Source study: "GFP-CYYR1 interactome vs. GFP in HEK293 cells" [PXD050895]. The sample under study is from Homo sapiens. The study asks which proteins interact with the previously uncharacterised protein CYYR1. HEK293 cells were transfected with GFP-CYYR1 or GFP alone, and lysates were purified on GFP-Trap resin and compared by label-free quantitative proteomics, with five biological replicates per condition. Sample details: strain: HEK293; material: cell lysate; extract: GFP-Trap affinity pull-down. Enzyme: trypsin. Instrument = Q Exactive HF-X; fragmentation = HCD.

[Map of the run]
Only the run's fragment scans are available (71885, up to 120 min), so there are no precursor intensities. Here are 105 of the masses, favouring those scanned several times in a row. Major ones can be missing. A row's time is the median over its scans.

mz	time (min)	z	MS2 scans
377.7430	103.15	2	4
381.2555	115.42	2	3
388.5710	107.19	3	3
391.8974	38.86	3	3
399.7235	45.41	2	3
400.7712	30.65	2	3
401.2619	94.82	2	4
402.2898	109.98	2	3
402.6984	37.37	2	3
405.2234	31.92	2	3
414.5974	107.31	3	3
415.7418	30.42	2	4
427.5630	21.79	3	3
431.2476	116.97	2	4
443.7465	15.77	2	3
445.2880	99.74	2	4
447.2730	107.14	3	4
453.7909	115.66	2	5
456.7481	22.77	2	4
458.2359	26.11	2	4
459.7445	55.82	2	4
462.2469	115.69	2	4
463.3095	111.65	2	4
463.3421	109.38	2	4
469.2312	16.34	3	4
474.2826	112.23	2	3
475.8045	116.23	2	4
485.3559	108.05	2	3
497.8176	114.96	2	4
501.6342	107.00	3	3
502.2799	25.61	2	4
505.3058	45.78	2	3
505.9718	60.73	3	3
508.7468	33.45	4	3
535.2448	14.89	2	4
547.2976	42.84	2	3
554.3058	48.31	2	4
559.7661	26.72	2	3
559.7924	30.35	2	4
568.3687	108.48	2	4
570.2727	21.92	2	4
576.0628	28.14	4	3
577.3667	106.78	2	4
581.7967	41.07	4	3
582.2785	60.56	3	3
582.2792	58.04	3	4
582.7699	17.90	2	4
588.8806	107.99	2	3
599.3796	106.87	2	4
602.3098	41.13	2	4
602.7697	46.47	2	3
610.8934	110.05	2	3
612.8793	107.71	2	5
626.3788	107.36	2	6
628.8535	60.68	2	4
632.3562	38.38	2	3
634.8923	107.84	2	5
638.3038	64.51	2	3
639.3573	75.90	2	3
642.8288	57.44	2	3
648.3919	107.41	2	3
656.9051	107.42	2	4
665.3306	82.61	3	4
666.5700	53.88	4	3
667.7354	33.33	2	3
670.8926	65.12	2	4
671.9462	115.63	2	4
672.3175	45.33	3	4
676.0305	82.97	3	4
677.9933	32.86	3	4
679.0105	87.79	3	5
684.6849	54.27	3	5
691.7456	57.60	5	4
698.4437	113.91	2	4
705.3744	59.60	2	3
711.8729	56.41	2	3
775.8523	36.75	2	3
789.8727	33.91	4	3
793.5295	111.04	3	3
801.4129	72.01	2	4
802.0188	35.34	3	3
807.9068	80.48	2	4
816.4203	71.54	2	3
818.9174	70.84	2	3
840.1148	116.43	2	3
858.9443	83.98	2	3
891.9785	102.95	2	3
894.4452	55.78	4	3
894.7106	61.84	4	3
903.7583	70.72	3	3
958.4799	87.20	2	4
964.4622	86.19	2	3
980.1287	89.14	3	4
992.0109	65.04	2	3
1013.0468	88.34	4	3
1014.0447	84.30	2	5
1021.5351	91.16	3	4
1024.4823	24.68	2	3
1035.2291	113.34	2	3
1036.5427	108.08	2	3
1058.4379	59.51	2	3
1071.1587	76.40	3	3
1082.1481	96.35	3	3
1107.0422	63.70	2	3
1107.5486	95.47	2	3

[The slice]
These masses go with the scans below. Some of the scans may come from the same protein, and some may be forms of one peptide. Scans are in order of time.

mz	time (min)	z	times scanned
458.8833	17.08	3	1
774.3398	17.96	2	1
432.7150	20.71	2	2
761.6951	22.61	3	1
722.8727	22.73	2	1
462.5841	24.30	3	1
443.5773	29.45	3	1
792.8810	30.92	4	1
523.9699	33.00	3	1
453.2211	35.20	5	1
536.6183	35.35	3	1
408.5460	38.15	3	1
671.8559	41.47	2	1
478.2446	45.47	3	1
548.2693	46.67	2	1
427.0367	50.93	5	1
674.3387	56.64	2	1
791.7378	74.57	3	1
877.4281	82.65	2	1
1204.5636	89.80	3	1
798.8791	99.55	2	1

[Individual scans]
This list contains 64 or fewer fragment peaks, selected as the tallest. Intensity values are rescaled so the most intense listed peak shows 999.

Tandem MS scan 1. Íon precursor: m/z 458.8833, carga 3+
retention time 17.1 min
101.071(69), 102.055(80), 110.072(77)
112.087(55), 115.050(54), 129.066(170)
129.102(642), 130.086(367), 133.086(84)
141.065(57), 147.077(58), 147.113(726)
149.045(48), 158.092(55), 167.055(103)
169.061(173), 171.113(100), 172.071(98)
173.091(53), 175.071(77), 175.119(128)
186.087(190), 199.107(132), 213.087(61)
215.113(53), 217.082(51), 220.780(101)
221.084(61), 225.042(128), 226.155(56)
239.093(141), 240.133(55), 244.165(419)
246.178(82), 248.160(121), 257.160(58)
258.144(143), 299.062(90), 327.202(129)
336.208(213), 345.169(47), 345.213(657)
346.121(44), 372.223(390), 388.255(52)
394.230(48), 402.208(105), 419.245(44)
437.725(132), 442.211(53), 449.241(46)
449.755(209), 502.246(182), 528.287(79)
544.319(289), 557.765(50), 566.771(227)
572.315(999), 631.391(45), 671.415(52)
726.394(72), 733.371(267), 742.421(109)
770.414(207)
Peaks accounted for: y1 +R = 175.119; y8^2 = 402.208; y9^2 +A = 437.725; y10^2 +E = 502.246; y11^2 +E = 566.771; b2 +GG = 115.050; b3 +G = 172.071; y1-17 = 158.092; y2-17 = 215.113; y11-18^2 = 557.765; Imm-E = 102.055; Imm-R-17 = 112.087
Possible identities:
- GGGAEEATEAGRGGR [very likely, 90%]
From: Gamma-taxilin (TXLNG, Q9NUQ3)

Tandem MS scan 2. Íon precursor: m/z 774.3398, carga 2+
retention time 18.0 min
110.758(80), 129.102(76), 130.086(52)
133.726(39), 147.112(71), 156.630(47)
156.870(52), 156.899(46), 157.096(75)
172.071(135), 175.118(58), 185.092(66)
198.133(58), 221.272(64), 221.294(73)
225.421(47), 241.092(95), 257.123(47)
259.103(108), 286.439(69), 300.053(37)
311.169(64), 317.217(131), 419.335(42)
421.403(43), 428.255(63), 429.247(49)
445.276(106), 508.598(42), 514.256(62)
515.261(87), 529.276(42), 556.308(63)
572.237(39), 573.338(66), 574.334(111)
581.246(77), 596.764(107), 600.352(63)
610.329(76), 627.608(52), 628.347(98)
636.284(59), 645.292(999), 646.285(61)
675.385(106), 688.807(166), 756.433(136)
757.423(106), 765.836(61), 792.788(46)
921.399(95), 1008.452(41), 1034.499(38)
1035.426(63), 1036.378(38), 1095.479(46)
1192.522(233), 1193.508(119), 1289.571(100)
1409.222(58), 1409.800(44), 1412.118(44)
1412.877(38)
Peaks accounted for: y1 +K = 147.112; y8 = 921.399; y10 +SS = 1095.479; y11 +P = 1192.522; y11^2 = 596.764; y12 +P = 1289.571; y12^2 = 645.292; y13^2 +S = 688.807; b2 +GN = 172.071; b3 +S = 259.103; b12^2 = 572.237; y1-18 = 129.102; y1-17 = 130.086; y12-18^2 = 636.284; b3-18 = 241.092; parent-17^2 = 765.836; int. SP-28 = 157.096; int. SP = 185.092
Possible identities:
- GNSPPSSGEACREEK [near certain, 99%]
From: N-alpha-acetyltransferase 10 (NAA10, P41227)

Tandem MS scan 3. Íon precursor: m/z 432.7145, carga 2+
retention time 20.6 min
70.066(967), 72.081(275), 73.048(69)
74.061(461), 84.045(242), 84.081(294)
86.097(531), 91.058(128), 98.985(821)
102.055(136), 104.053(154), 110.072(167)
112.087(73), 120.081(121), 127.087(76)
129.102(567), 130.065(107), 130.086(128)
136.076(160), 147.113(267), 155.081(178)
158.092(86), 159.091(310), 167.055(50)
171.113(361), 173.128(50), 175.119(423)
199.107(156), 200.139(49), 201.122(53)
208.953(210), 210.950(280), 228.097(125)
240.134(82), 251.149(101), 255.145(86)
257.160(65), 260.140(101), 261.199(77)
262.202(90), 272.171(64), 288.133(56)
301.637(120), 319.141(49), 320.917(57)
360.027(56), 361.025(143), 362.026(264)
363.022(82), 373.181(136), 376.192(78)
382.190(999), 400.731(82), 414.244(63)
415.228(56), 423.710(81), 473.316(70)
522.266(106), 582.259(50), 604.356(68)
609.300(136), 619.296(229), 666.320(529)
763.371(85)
Peaks accounted for: y1 +R = 175.119; y2 +P = 272.171; y4 +SY = 522.266; y5 +S = 609.300; y6 +G = 666.320; y7 +P = 763.371; y7^2 = 382.190; b2 +TP = 199.107; y1-17 = 158.092; y2-17 = 255.145; y7-18^2 = 373.181; a1 = 74.061; a2 = 171.113; parent-18^2 = 423.710; Imm-P = 70.066; Imm-R-17 = 112.087; Imm-Y = 136.076
Possible identities:
- TPGSSYPR [near certain, 99%]
From: E3 ubiquitin-protein ligase RNF25 (RNF25, Q96BH1)

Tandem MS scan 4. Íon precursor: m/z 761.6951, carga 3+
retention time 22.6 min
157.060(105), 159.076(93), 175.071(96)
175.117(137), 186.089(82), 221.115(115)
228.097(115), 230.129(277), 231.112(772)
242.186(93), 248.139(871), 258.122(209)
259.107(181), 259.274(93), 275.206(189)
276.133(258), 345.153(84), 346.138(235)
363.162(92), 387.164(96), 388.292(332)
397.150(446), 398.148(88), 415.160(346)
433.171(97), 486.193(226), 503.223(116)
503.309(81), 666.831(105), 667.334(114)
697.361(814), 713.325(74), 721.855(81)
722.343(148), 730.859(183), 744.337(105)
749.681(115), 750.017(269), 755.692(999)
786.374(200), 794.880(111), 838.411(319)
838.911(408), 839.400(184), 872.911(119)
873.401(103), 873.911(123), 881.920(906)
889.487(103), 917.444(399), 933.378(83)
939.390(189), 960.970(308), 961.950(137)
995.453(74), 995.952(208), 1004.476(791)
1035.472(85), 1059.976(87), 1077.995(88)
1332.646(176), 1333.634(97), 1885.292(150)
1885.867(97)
Peaks accounted for: y2 +KK = 275.206; y3 +L = 388.292; y4 +D = 503.309; y7 +KEE = 889.487; y11 = 1332.646; y11^2 = 666.831; y12^2 +Q = 730.859; y13^2 +Q = 794.880; y14^2 +S = 838.411; y15^2 +S = 881.920; y16^2 +A = 917.444; y17^2 +S = 960.970; y18^2 +S = 1004.476; y19^2 +F = 1077.995; b2 +QF = 276.133; b3 +S = 363.162; y12-18^2 = 721.855; y12-17^2 = 722.343; y13-17^2 = 786.374; y15-18^2 = 872.911; y15-17^2 = 873.401; y18-18^2 = 995.453; b2-18 = 258.122; b2-17 = 259.107; b3-18 = 345.153; b3-17 = 346.138; b4-17 = 433.171; b5-18 = 503.223; b17-18^2 = 939.390; b18-18^2 = 995.952; b19-18^2 = 1059.976; a2 = 248.139; parent-18^3 = 755.692; int. SS-18 = 157.060; int. SA = 159.076; int. SS = 175.071; int. LK = 242.186; y11^2+i = 667.334; y14^2+i = 838.911
Possible identities:
- QFSSASSQQGQEEKEEDLKK [near certain, 99%]
From: Translation initiation factor eIF2B subunit gamma (EIF2B3, Q9NR50)

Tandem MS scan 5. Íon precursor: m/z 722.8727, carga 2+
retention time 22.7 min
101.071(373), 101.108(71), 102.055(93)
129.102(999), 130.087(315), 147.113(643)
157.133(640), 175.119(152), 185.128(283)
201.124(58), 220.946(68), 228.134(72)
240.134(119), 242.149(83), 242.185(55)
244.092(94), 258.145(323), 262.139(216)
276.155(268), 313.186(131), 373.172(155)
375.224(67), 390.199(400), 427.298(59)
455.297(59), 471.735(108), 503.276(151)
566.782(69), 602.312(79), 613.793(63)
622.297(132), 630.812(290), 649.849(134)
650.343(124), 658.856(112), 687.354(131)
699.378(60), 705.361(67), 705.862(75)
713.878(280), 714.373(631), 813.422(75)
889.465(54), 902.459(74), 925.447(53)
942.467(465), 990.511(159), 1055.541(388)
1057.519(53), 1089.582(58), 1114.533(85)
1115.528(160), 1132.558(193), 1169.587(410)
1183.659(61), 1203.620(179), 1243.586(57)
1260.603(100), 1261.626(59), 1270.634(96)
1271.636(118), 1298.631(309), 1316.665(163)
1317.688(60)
Peaks accounted for: y1 +K = 147.113; y2 +E = 276.155; y3 +N = 390.199; y4 +L = 503.276; y7 +RNE = 902.459; y9 +TE = 1132.558; y9^2 = 566.782; y10 +Q = 1260.603; y10^2 = 630.812; y11^2 +L = 687.354; b2 +AL = 185.128; b3 +Q = 313.186; b6 +TER = 699.378; b7 +N = 813.422; b8 +E = 942.467; b8^2 = 471.735; b9 +L = 1055.541; b10 +N = 1169.587; b11 +E = 1298.631; y1-18 = 129.102; y1-17 = 130.087; y2-18 = 258.145; y3-17 = 373.172; y9-17 = 1115.528; y10-17 = 1243.586; y10-17^2 = 622.297; a2 = 157.133; a11 = 1270.634; int. LN = 228.134; int. LQ = 242.149; int. NE = 244.092; Imm-Q = 101.071; Imm-K = 101.108; Imm-E = 102.055; a11+i = 1271.636
Possible identities:
- ALQTERNELNEK [near certain, 99%]
From: Gamma-taxilin (TXLNG, Q9NUQ3)
Probably mixed in: KLNVTEQEKIDK (2+), giving b2 = 242.185; y2 = 262.139; y3 = 375.224; b4 = 455.297; y7 = 889.465; y8 = 990.511; y9 = 1089.582; b10 = 1183.659; y10 = 1203.620

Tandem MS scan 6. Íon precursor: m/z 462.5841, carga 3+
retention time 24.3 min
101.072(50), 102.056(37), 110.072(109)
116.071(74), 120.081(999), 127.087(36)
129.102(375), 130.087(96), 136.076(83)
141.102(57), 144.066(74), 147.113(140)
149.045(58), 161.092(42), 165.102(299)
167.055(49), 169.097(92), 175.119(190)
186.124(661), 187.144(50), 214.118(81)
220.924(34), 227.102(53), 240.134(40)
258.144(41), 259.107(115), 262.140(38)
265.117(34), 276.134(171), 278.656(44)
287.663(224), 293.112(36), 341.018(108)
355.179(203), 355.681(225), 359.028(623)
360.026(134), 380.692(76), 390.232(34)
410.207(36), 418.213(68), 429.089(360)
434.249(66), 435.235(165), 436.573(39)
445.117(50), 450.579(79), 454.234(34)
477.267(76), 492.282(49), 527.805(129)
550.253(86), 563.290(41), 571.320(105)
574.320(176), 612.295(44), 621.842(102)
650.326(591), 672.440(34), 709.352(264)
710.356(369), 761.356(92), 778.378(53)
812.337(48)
Peaks accounted for: y1 +K = 147.113; y6 = 672.440; y9^2 +SSH = 492.282; y10^2 +A = 527.805; y11^2 +S = 571.320; y12^2 +T = 621.842; b1 +[+42.0106]-T = 144.066; y1-18 = 129.102; y1-17 = 130.087; b2-18 = 227.102; a1 = 116.071; Imm-H = 110.072
Possible identities:
- [+42.0106]-TTSASSHLNKGIK [very likely, 90%]
From: Glutamine synthetase (GLUL, P15104)

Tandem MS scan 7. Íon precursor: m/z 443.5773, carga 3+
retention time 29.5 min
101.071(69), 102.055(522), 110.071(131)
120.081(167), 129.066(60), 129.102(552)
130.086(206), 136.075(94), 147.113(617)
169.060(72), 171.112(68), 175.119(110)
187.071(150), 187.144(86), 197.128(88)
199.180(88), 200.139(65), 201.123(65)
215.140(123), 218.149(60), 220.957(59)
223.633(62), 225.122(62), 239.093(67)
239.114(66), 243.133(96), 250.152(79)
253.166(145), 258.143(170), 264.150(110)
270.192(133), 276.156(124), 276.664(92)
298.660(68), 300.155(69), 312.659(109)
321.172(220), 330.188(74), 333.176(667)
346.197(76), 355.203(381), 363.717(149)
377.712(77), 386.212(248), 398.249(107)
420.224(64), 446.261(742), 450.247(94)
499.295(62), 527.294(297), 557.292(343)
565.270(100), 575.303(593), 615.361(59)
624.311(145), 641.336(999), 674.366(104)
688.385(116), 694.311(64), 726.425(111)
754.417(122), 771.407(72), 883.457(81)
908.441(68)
Peaks accounted for: y1 +K = 147.113; y2 +E = 276.156; y3 +G = 333.176; y4 +L = 446.261; y4^2 = 223.633; y5 +E = 575.303; y6 +I = 688.385; b2 +LR = 270.192; b3 +Q = 398.249; b4 +E = 527.294; b4^2 = 264.150; b5 +N = 641.336; b5^2 = 321.172; b6 +I = 754.417; b6^2 = 377.712; b7 +E = 883.457; y1-18 = 129.102; y1-17 = 130.086; y2-18 = 258.143; y5-18 = 557.292; b2-17 = 253.166; b5-17 = 624.311; b5-17^2 = 312.659; a4 = 499.295; a6 = 726.425; int. GE-18 = 169.060; int. LG = 171.112; int. GE = 187.071; int. IE-28 = 215.140; int. IE-18 = 225.122; int. IE = 243.133; int. ELG = 300.155; Imm-Q = 101.071; Imm-E = 102.055
Possible identities:
- LRQENIELGEK [near certain, 99%]
From: Gamma-taxilin (TXLNG, Q9NUQ3)
Probably mixed in: GQTHTLEDFQR (3+), giving y1 = 175.119; y3 = 450.247; y4 = 565.270; y5 = 694.311; y7 = 908.441

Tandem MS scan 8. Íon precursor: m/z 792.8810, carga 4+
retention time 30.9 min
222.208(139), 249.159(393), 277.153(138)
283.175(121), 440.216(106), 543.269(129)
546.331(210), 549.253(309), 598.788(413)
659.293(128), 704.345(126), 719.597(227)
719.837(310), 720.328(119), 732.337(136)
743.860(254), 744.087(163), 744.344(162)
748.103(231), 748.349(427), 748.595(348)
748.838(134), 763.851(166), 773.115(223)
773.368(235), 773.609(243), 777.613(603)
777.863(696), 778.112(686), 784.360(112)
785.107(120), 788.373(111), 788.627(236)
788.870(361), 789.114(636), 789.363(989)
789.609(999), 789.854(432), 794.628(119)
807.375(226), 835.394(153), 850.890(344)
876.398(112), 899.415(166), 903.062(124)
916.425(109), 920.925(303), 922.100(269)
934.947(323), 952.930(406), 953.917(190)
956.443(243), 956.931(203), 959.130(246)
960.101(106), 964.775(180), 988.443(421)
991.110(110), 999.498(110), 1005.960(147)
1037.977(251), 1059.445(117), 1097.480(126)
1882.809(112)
Peaks accounted for: y14^2 = 835.394; y15^2 +Q = 899.415; y16^2 +A = 934.947; y22^3 = 876.398; y23^3 +H = 922.100; y24^3 +Q = 964.775; b2 +YI = 277.153; b8 = 1059.445; a2 = 249.159; parent-18^4 = 788.373; parent-17^4 = 788.627
Possible identities:
- YIQHMEQELKAQGQEQEQERQHATTK [toss-up, 60%]
From: E3 ubiquitin-protein ligase RNF25 (RNF25, Q96BH1), if the peptide is right

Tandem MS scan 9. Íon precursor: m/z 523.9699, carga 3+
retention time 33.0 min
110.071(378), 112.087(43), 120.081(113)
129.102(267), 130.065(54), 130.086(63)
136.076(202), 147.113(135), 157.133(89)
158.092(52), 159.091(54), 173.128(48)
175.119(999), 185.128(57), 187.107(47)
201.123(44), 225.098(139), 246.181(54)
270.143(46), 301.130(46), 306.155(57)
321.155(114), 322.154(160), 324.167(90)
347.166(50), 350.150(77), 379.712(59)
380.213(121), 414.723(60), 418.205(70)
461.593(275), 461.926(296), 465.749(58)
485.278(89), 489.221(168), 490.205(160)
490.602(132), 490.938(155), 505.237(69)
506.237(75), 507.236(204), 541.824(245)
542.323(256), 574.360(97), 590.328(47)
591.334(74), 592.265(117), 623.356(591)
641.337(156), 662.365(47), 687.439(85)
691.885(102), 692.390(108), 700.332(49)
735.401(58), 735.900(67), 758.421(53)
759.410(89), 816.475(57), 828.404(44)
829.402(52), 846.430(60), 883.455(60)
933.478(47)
Against scan 7, the neutral mass is about 241.18 Da heavier. The peaks in common include that scan's b5, b7 and y1. Moved by the same mass: scan 7's y3 to 574.360 (y5 here), y4 to 687.439 (y6 here), y5 to 816.475 (y7 here).
Peaks accounted for: y1 +K = 147.113; y5 = 574.360; y6 +L = 687.439; y7 +E = 816.475; b5 = 641.337; b7 +IE = 883.455; y1-18 = 129.102; y1-17 = 130.086; Imm-R-17 = 112.087
Possible identities:
- LRQENIELGEKLK [very likely, 90%]
From: Gamma-taxilin (TXLNG, Q9NUQ3)

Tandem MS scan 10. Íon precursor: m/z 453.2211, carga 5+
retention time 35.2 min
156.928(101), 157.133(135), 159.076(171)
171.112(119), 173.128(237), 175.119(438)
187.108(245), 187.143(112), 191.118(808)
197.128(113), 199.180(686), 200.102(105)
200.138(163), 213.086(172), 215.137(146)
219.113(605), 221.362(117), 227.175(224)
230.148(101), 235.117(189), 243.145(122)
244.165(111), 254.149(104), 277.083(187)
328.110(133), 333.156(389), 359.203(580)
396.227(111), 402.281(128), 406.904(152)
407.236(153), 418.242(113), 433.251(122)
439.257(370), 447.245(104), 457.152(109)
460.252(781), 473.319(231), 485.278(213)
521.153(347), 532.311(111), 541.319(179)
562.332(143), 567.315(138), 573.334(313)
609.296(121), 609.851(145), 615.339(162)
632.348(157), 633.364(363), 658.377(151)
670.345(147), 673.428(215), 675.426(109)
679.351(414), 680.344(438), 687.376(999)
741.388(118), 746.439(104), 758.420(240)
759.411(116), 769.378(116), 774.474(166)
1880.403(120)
Peaks accounted for: y1 +R = 175.119; y3 +VK = 402.281; y4 +A = 473.319; y6 +SL = 673.428; y7 +T = 774.474; y10^2 +GHI = 541.319; y11^2 +H = 609.851; y11^3 = 406.904; y12^2 +P = 658.377; y12^3 = 439.257; b2 +M[+15.9949]E = 277.083; b4 +ED = 521.153; y10-18^2 = 532.311; b2-64 = 213.086; b4-64 = 457.152; y11^3+i = 407.236
Possible identities:
- M[+15.9949]EEDPDDVPHGHITSLAVKR [near certain, 99%]
From: N-alpha-acetyltransferase 10 (NAA10, P41227)
Probably mixed in: FANLTPSR (2+), giving b2 = 219.113; b3 = 333.156; y3 = 359.203; y5 = 573.334; y6 = 687.376

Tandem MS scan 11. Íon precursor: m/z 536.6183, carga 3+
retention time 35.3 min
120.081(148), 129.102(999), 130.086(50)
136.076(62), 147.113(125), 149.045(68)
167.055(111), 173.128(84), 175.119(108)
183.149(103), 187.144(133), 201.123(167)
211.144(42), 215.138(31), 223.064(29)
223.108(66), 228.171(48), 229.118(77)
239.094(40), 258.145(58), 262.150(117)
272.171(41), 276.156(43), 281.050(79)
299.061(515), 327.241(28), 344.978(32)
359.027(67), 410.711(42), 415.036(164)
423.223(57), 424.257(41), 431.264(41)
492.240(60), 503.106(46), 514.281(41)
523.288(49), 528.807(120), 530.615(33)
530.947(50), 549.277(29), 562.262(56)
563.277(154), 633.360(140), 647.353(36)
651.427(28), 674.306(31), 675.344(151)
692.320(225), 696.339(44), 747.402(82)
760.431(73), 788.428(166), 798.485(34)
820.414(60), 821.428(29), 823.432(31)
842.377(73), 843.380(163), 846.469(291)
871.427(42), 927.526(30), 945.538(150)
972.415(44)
Peaks accounted for: y1 +R = 175.119; y2 +S = 262.150; y4 +TE = 492.240; y5 +A = 563.277; y6 +E = 692.320; y7 +K = 820.414; y7^2 = 410.711; b4 = 562.262; b5 +L = 675.344; b6 +L = 788.428; b8^2 +KE = 523.288; y6-18 = 674.306; b8-18^2 = 514.281; a5 = 647.353; a6 = 760.431; parent-18^3 = 530.615; Imm-F = 120.081; parent-18^3+i = 530.947
Possible identities:
- EREFLLKEATESR [near certain, 99%]
From: Gamma-taxilin (TXLNG, Q9NUQ3)
Probably mixed in: KVVNPLFEK (2+), giving y1 = 147.113; b2 = 228.171; y2 = 276.156; b3 = 327.241; y3 = 423.223; y5 = 633.360; y6 = 747.402; b7 = 798.485; y7 = 846.469; b8 = 927.526; y8 = 945.538

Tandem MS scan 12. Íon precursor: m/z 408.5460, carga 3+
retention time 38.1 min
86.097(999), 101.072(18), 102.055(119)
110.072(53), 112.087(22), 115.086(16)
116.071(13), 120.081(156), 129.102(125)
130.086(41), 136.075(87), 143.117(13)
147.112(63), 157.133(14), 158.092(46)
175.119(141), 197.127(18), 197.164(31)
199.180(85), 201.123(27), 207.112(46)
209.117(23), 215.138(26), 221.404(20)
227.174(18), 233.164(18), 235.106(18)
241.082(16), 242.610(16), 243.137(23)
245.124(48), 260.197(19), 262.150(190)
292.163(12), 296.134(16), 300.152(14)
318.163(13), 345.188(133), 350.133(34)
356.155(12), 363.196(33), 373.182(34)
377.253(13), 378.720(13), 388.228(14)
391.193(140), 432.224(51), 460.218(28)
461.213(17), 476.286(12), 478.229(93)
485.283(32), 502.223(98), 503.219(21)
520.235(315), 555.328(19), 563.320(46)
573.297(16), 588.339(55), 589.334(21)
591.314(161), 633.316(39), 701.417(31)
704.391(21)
Peaks accounted for: y1 +R = 175.119; y2 +S = 262.150; y3 +E = 391.193; y4 +E = 520.235; y5 +L = 633.316; b2 +KY = 292.163; b4 +AD = 478.229; b5 +L = 591.314; b6 +L = 704.391; y1-17 = 158.092; y2-17 = 245.124; y3-18 = 373.182; y4-18 = 502.223; b3-18 = 345.188; b4-18 = 460.218; b5-18 = 573.297; a5 = 563.320; int. LL-28 = 199.180; int. YA-28 = 207.112; int. LL = 227.174; int. YA = 235.106; int. ADL = 300.152; int. YAD = 350.133; Imm-L/I = 86.097; Imm-E = 102.055; Imm-R-17 = 112.087; Imm-Y = 136.075
Possible identities:
- KYADLLEESR [near certain, 99%]
From: Gamma-taxilin (TXLNG, Q9NUQ3)

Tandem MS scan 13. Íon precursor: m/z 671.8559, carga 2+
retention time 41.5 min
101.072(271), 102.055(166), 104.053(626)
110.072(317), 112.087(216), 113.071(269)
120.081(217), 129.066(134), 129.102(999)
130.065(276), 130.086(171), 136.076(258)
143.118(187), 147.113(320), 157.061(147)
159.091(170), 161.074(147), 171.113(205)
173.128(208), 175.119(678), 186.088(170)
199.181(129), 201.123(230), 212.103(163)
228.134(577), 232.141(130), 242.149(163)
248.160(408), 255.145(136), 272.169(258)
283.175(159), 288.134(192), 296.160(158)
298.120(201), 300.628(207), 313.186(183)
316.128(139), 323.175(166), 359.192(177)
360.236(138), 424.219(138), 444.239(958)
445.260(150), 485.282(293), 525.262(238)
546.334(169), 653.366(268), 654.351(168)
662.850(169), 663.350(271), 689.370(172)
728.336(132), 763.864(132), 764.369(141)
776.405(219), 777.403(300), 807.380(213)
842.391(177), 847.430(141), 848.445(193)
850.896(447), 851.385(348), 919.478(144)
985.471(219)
Peaks accounted for: y1 +R = 175.119; y3 +RN = 445.260; y7^2 = 444.239; b3 +GGI = 228.134; y8-17 = 985.471; parent-18^2 = 662.850; parent-17^2 = 663.350; Imm-E = 102.055; Imm-R-17 = 112.087
Possible identities:
- GGIIDLEAERNR [very likely, 90%]
From: E3 ubiquitin-protein ligase RNF25 (RNF25, Q96BH1)

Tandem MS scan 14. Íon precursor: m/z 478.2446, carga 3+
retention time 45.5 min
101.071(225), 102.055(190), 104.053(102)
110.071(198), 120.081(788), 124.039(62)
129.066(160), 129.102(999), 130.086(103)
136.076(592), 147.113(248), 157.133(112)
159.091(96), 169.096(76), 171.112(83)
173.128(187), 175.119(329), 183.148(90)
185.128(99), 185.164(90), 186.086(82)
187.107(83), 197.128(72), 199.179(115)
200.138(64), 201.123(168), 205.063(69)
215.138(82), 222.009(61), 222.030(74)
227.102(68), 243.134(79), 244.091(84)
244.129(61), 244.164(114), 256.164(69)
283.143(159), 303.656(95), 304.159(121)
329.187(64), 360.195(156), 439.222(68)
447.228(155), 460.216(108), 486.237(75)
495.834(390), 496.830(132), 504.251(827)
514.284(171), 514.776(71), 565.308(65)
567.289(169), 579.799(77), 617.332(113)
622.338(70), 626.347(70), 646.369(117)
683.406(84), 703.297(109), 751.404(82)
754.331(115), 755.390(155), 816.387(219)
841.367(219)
Peaks accounted for: y1 +R = 175.119; y3 +GQ = 360.195; y4 +S = 447.228; y5 +G = 504.251; y6 +I = 617.332; b2 +GA = 129.066; b3 +D = 244.091; b5^2 +IK = 243.134; b7 +DC = 703.297; b8 +L = 816.387; y5-18 = 486.237; a2 = 101.071
Possible identities:
- GADIKDCLIGSGQR [near certain, 99%]
From: Translation initiation factor eIF2B subunit gamma (EIF2B3, Q9NR50)

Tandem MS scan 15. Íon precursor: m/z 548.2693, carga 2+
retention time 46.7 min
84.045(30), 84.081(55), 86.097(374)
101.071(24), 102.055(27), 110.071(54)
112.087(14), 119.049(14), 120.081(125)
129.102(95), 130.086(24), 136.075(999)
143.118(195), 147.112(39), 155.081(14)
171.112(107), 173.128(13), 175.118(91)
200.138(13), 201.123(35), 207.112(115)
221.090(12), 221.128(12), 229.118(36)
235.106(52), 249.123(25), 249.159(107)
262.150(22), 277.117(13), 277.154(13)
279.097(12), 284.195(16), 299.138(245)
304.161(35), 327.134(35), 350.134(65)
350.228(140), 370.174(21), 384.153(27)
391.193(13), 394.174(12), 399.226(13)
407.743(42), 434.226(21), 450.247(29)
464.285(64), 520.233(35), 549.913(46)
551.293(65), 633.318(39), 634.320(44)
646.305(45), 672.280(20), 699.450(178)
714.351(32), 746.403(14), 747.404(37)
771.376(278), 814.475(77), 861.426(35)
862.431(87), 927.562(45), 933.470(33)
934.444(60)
Against scan 12, this peptide measures about 128.09 Da lighter. The peaks in common include scan 12's y1, y2, y3, y4 and y5. Shifted by that mass: scan 12's b4 to 350.134 (b3 here).
Peaks accounted for: y1 +R = 175.118; y2 +S = 262.150; y3 +E = 391.193; y4 +E = 520.233; y5 +L = 633.318; y6 +L = 746.403; y7 +D = 861.426; b2 +YA = 235.106; b3 +D = 350.134; a2 = 207.112; Imm-E-18 = 84.045; Imm-L/I = 86.097; Imm-E = 102.055; Imm-R-17 = 112.087; Imm-Y = 136.075
Possible identities:
- YADLLEESR [near certain, 99%]
From: Gamma-taxilin (TXLNG, Q9NUQ3)

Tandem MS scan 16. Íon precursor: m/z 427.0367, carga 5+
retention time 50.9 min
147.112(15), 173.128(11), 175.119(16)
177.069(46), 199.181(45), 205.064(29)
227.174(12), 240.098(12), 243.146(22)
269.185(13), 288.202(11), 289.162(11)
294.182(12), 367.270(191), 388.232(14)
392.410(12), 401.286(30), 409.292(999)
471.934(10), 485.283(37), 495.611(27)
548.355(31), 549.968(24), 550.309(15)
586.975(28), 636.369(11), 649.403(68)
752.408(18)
Peaks accounted for: y1 +K = 147.112; y2 +F = 294.182; y5 +DKV = 636.369; y11^3 = 471.934; y12^3 +A = 495.611; y13^3 +Y = 549.968; b2 +LI = 227.174; b8-18^2 = 485.283; a2 = 199.181
Possible identities:
- LIEQYALREEHIDKVFK [very likely, 90%]
From: Gamma-taxilin (TXLNG, Q9NUQ3)
Probably mixed in: TCTFILR (2+), giving y1 = 175.119; b2 = 205.064; y2 = 288.202; y3 = 401.286; y4 = 548.355; y5 = 649.403; y6 = 752.408

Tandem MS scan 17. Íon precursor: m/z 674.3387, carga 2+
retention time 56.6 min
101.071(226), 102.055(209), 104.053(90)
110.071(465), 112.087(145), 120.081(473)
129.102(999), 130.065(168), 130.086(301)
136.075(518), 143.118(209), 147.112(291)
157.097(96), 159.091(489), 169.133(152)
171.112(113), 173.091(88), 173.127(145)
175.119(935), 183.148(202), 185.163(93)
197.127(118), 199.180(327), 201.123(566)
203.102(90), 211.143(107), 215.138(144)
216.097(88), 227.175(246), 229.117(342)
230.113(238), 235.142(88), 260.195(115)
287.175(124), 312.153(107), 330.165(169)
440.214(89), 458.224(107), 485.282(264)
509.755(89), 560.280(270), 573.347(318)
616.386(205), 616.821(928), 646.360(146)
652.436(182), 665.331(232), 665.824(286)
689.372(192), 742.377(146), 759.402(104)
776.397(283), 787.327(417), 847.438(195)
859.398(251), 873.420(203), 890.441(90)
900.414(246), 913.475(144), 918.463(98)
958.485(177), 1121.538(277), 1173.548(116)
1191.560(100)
Peaks accounted for: y1 +R = 175.119; y4 +ELR = 573.347; y6 +AD = 759.402; y7 +M = 890.441; y8^2 +Q = 509.755; y9^2 +T = 560.280; y10^2 +L = 616.821; b2 +DL = 229.117; b3 +T = 330.165; b4 +Q = 458.224; b10 = 1173.548; y6-17 = 742.377; y7-17 = 873.420; b3-18 = 312.153; b4-18 = 440.214; a2 = 201.123; parent-18^2 = 665.331; parent-17^2 = 665.824; Imm-Q = 101.071; Imm-E = 102.055; Imm-M = 104.053; Imm-R-17 = 112.087
Possible identities:
- DLTQMADELRR [near certain, 99%]
From: N-alpha-acetyltransferase 10 (NAA10, P41227)

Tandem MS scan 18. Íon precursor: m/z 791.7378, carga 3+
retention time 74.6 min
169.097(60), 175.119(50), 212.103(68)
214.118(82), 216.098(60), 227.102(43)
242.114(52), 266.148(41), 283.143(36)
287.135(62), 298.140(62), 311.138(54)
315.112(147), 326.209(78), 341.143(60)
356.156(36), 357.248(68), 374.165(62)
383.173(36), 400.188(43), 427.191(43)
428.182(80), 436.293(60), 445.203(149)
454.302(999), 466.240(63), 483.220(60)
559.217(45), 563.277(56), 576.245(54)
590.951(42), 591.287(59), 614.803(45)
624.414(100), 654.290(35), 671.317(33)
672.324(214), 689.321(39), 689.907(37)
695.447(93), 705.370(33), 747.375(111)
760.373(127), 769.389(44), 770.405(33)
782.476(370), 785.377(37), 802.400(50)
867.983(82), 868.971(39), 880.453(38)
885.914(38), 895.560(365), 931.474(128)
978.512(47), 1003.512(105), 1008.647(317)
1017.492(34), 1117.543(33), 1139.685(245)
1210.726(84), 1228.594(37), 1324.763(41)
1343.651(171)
Peaks accounted for: y7 = 705.370; y9 +PE = 931.474; y9^2 = 466.240; y12 +PAE = 1228.594; y12^2 = 614.803; y15^2 +PPA = 747.375; b2 +YF = 311.138; b7 = 880.453; y16-18^2 = 802.400; a2 = 283.143
Possible identities:
- YFISLQQPPAPAEPESAVDVSK [toss-up, 60%]
From: E3 ubiquitin-protein ligase RNF25 (RNF25, Q96BH1), if the peptide is right

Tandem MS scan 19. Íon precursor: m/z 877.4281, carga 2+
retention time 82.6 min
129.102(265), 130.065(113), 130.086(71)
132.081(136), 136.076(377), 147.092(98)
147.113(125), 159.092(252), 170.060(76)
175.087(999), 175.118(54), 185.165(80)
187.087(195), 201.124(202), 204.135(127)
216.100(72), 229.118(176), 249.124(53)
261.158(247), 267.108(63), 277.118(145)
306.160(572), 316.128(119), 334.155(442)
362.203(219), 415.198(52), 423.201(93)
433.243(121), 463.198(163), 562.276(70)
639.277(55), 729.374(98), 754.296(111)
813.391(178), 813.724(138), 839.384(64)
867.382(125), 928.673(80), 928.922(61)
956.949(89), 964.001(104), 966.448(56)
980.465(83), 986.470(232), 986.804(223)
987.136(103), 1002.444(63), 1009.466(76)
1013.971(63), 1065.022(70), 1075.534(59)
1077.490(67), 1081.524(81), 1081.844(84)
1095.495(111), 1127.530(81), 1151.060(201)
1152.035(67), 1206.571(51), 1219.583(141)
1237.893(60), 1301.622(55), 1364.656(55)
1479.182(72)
Peaks accounted for: y1 +K = 147.113; y11 = 1075.534; y12 +M = 1206.571; y14 +GT = 1364.656; b2 +FE = 277.118; y1-18 = 129.102; y1-17 = 130.086; a2 = 249.124; a3 = 362.203
Possible identities:
- FEIGTMEEAGICGLGVK [very likely, 90%]
From: Gamma-taxilin (TXLNG, Q9NUQ3)
Probably mixed in: FWEVISDEHGIDPTGTYHGDSDLQLDRISVYYNEATGGK (5+), giving y2 = 204.135; y3 = 261.158; b2 = 334.155; y5 = 433.243; b3 = 463.198; y8 = 839.384

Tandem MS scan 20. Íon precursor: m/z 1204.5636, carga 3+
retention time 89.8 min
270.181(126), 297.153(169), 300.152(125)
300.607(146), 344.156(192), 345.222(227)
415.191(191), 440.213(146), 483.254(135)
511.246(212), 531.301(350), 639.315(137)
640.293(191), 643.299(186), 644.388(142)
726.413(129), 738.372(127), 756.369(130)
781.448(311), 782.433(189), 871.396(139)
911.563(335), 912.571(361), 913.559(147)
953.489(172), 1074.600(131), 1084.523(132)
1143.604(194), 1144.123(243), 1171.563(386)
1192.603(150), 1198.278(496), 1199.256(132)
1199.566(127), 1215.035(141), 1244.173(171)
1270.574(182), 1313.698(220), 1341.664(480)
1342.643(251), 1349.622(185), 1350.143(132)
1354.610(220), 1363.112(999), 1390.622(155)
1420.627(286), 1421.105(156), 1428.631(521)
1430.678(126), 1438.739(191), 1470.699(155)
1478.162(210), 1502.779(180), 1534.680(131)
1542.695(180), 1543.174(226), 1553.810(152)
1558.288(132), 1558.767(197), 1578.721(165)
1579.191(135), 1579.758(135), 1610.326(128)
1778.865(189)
Peaks accounted for: none made
Possible identities: none found

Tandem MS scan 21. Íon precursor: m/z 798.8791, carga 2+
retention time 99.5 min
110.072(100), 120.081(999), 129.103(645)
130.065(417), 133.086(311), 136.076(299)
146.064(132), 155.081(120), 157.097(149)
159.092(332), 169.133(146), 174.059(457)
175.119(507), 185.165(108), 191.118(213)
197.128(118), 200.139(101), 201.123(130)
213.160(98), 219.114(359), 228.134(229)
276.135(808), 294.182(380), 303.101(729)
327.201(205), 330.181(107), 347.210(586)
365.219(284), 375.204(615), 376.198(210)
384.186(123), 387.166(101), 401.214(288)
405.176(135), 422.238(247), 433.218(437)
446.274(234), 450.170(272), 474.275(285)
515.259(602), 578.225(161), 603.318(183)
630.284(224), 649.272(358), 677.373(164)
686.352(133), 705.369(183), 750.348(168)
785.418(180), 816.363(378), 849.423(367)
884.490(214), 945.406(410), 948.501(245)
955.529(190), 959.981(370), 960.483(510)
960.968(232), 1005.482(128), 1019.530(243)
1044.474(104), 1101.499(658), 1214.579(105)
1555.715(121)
Peaks accounted for: y1 +R = 175.119; y4 +GGS = 376.198; y5 +G = 433.218; y7 +AV = 603.318; y8 +M[+15.9949] = 750.348; y9 +V = 849.423; y10 +V = 948.501; y11 +A = 1019.530; b1 +[+42.0106]-M = 174.059; b2 +E = 303.101; b3 +F = 450.170; b4 +Q = 578.225; b5 +A = 649.272; y6-17 = 515.259; y10-64 = 884.490; y11-64 = 955.529; a1 = 146.064; int. AVG = 228.134; int. EFQ-18 = 387.166; int. EFQ = 405.176; Imm-F = 120.081
Possible identities:
- [+42.0106]-MEFQAVVM[+15.9949]AVGGGSR [near certain, 99%]
From: Translation initiation factor eIF2B subunit gamma (EIF2B3, Q9NR50)
Probably mixed in: FAGVVPPVAGPWLGVEWDNPER (3+), giving b2 = 219.114; b3 = 276.135; b4 = 375.204; y3 = 401.214; b5 = 474.275; y5 = 630.284; y6 = 816.363; y7 = 945.406; y8 = 1044.474; y9 = 1101.499; y10 = 1214.579

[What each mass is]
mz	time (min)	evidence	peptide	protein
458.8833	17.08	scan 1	GGGAEEATEAGRGGR	TXLNG
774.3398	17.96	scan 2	GNSPPSSGEACREEK	NAA10
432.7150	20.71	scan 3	TPGSSYPR	RNF25
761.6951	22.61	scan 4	QFSSASSQQGQEEKEEDLKK	EIF2B3
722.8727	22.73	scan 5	ALQTERNELNEK	TXLNG
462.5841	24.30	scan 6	[+42.0106]-TTSASSHLNKGIK	GLUL
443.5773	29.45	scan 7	LRQENIELGEK	TXLNG
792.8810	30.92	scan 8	YIQHMEQELKAQGQEQEQERQHATTK (uncertain)	RNF25, if the peptide is right
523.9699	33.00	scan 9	LRQENIELGEKLK	TXLNG
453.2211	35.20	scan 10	M[+15.9949]EEDPDDVPHGHITSLAVKR	NAA10
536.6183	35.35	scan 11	EREFLLKEATESR	TXLNG
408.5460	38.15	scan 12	KYADLLEESR	TXLNG
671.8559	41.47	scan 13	GGIIDLEAERNR	RNF25
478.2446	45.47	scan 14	GADIKDCLIGSGQR	EIF2B3
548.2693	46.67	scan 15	YADLLEESR	TXLNG
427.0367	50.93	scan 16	LIEQYALREEHIDKVFK	TXLNG
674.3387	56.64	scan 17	DLTQMADELRR	NAA10
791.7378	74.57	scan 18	YFISLQQPPAPAEPESAVDVSK (uncertain)	RNF25, if the peptide is right
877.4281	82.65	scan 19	FEIGTMEEAGICGLGVK	TXLNG
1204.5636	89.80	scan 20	not assigned	-
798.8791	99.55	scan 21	[+42.0106]-MEFQAVVM[+15.9949]AVGGGSR	EIF2B3

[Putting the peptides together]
- Scans 1, 5, 7, 9, 11, 12, 15, 16 and 19: 9 peptides of Gamma-taxilin (TXLNG, Q9NUQ3). These scans cover residues 13-27, 35-51, 162-171, 265-277, 279-295, 325-337 and 440-451 of its 528 residues.
- Scans 2, 10 and 17: 3 peptides of N-alpha-acetyltransferase 10 (NAA10, P41227). These scans cover residues 60-79, 150-160 and 184-198 of its 235 residues.
- Scans 3 and 13: 2 peptides of E3 ubiquitin-protein ligase RNF25 (RNF25, Q96BH1). These scans cover residues 249-260 and 427-434 of its 459 residues. Scans 8 and 18 may belong here too.
- Scans 4, 14 and 21: 3 peptides of Translation initiation factor eIF2B subunit gamma (EIF2B3, Q9NR50). These scans cover residues 1-15, 236-255 and 418-431 of its 452 residues.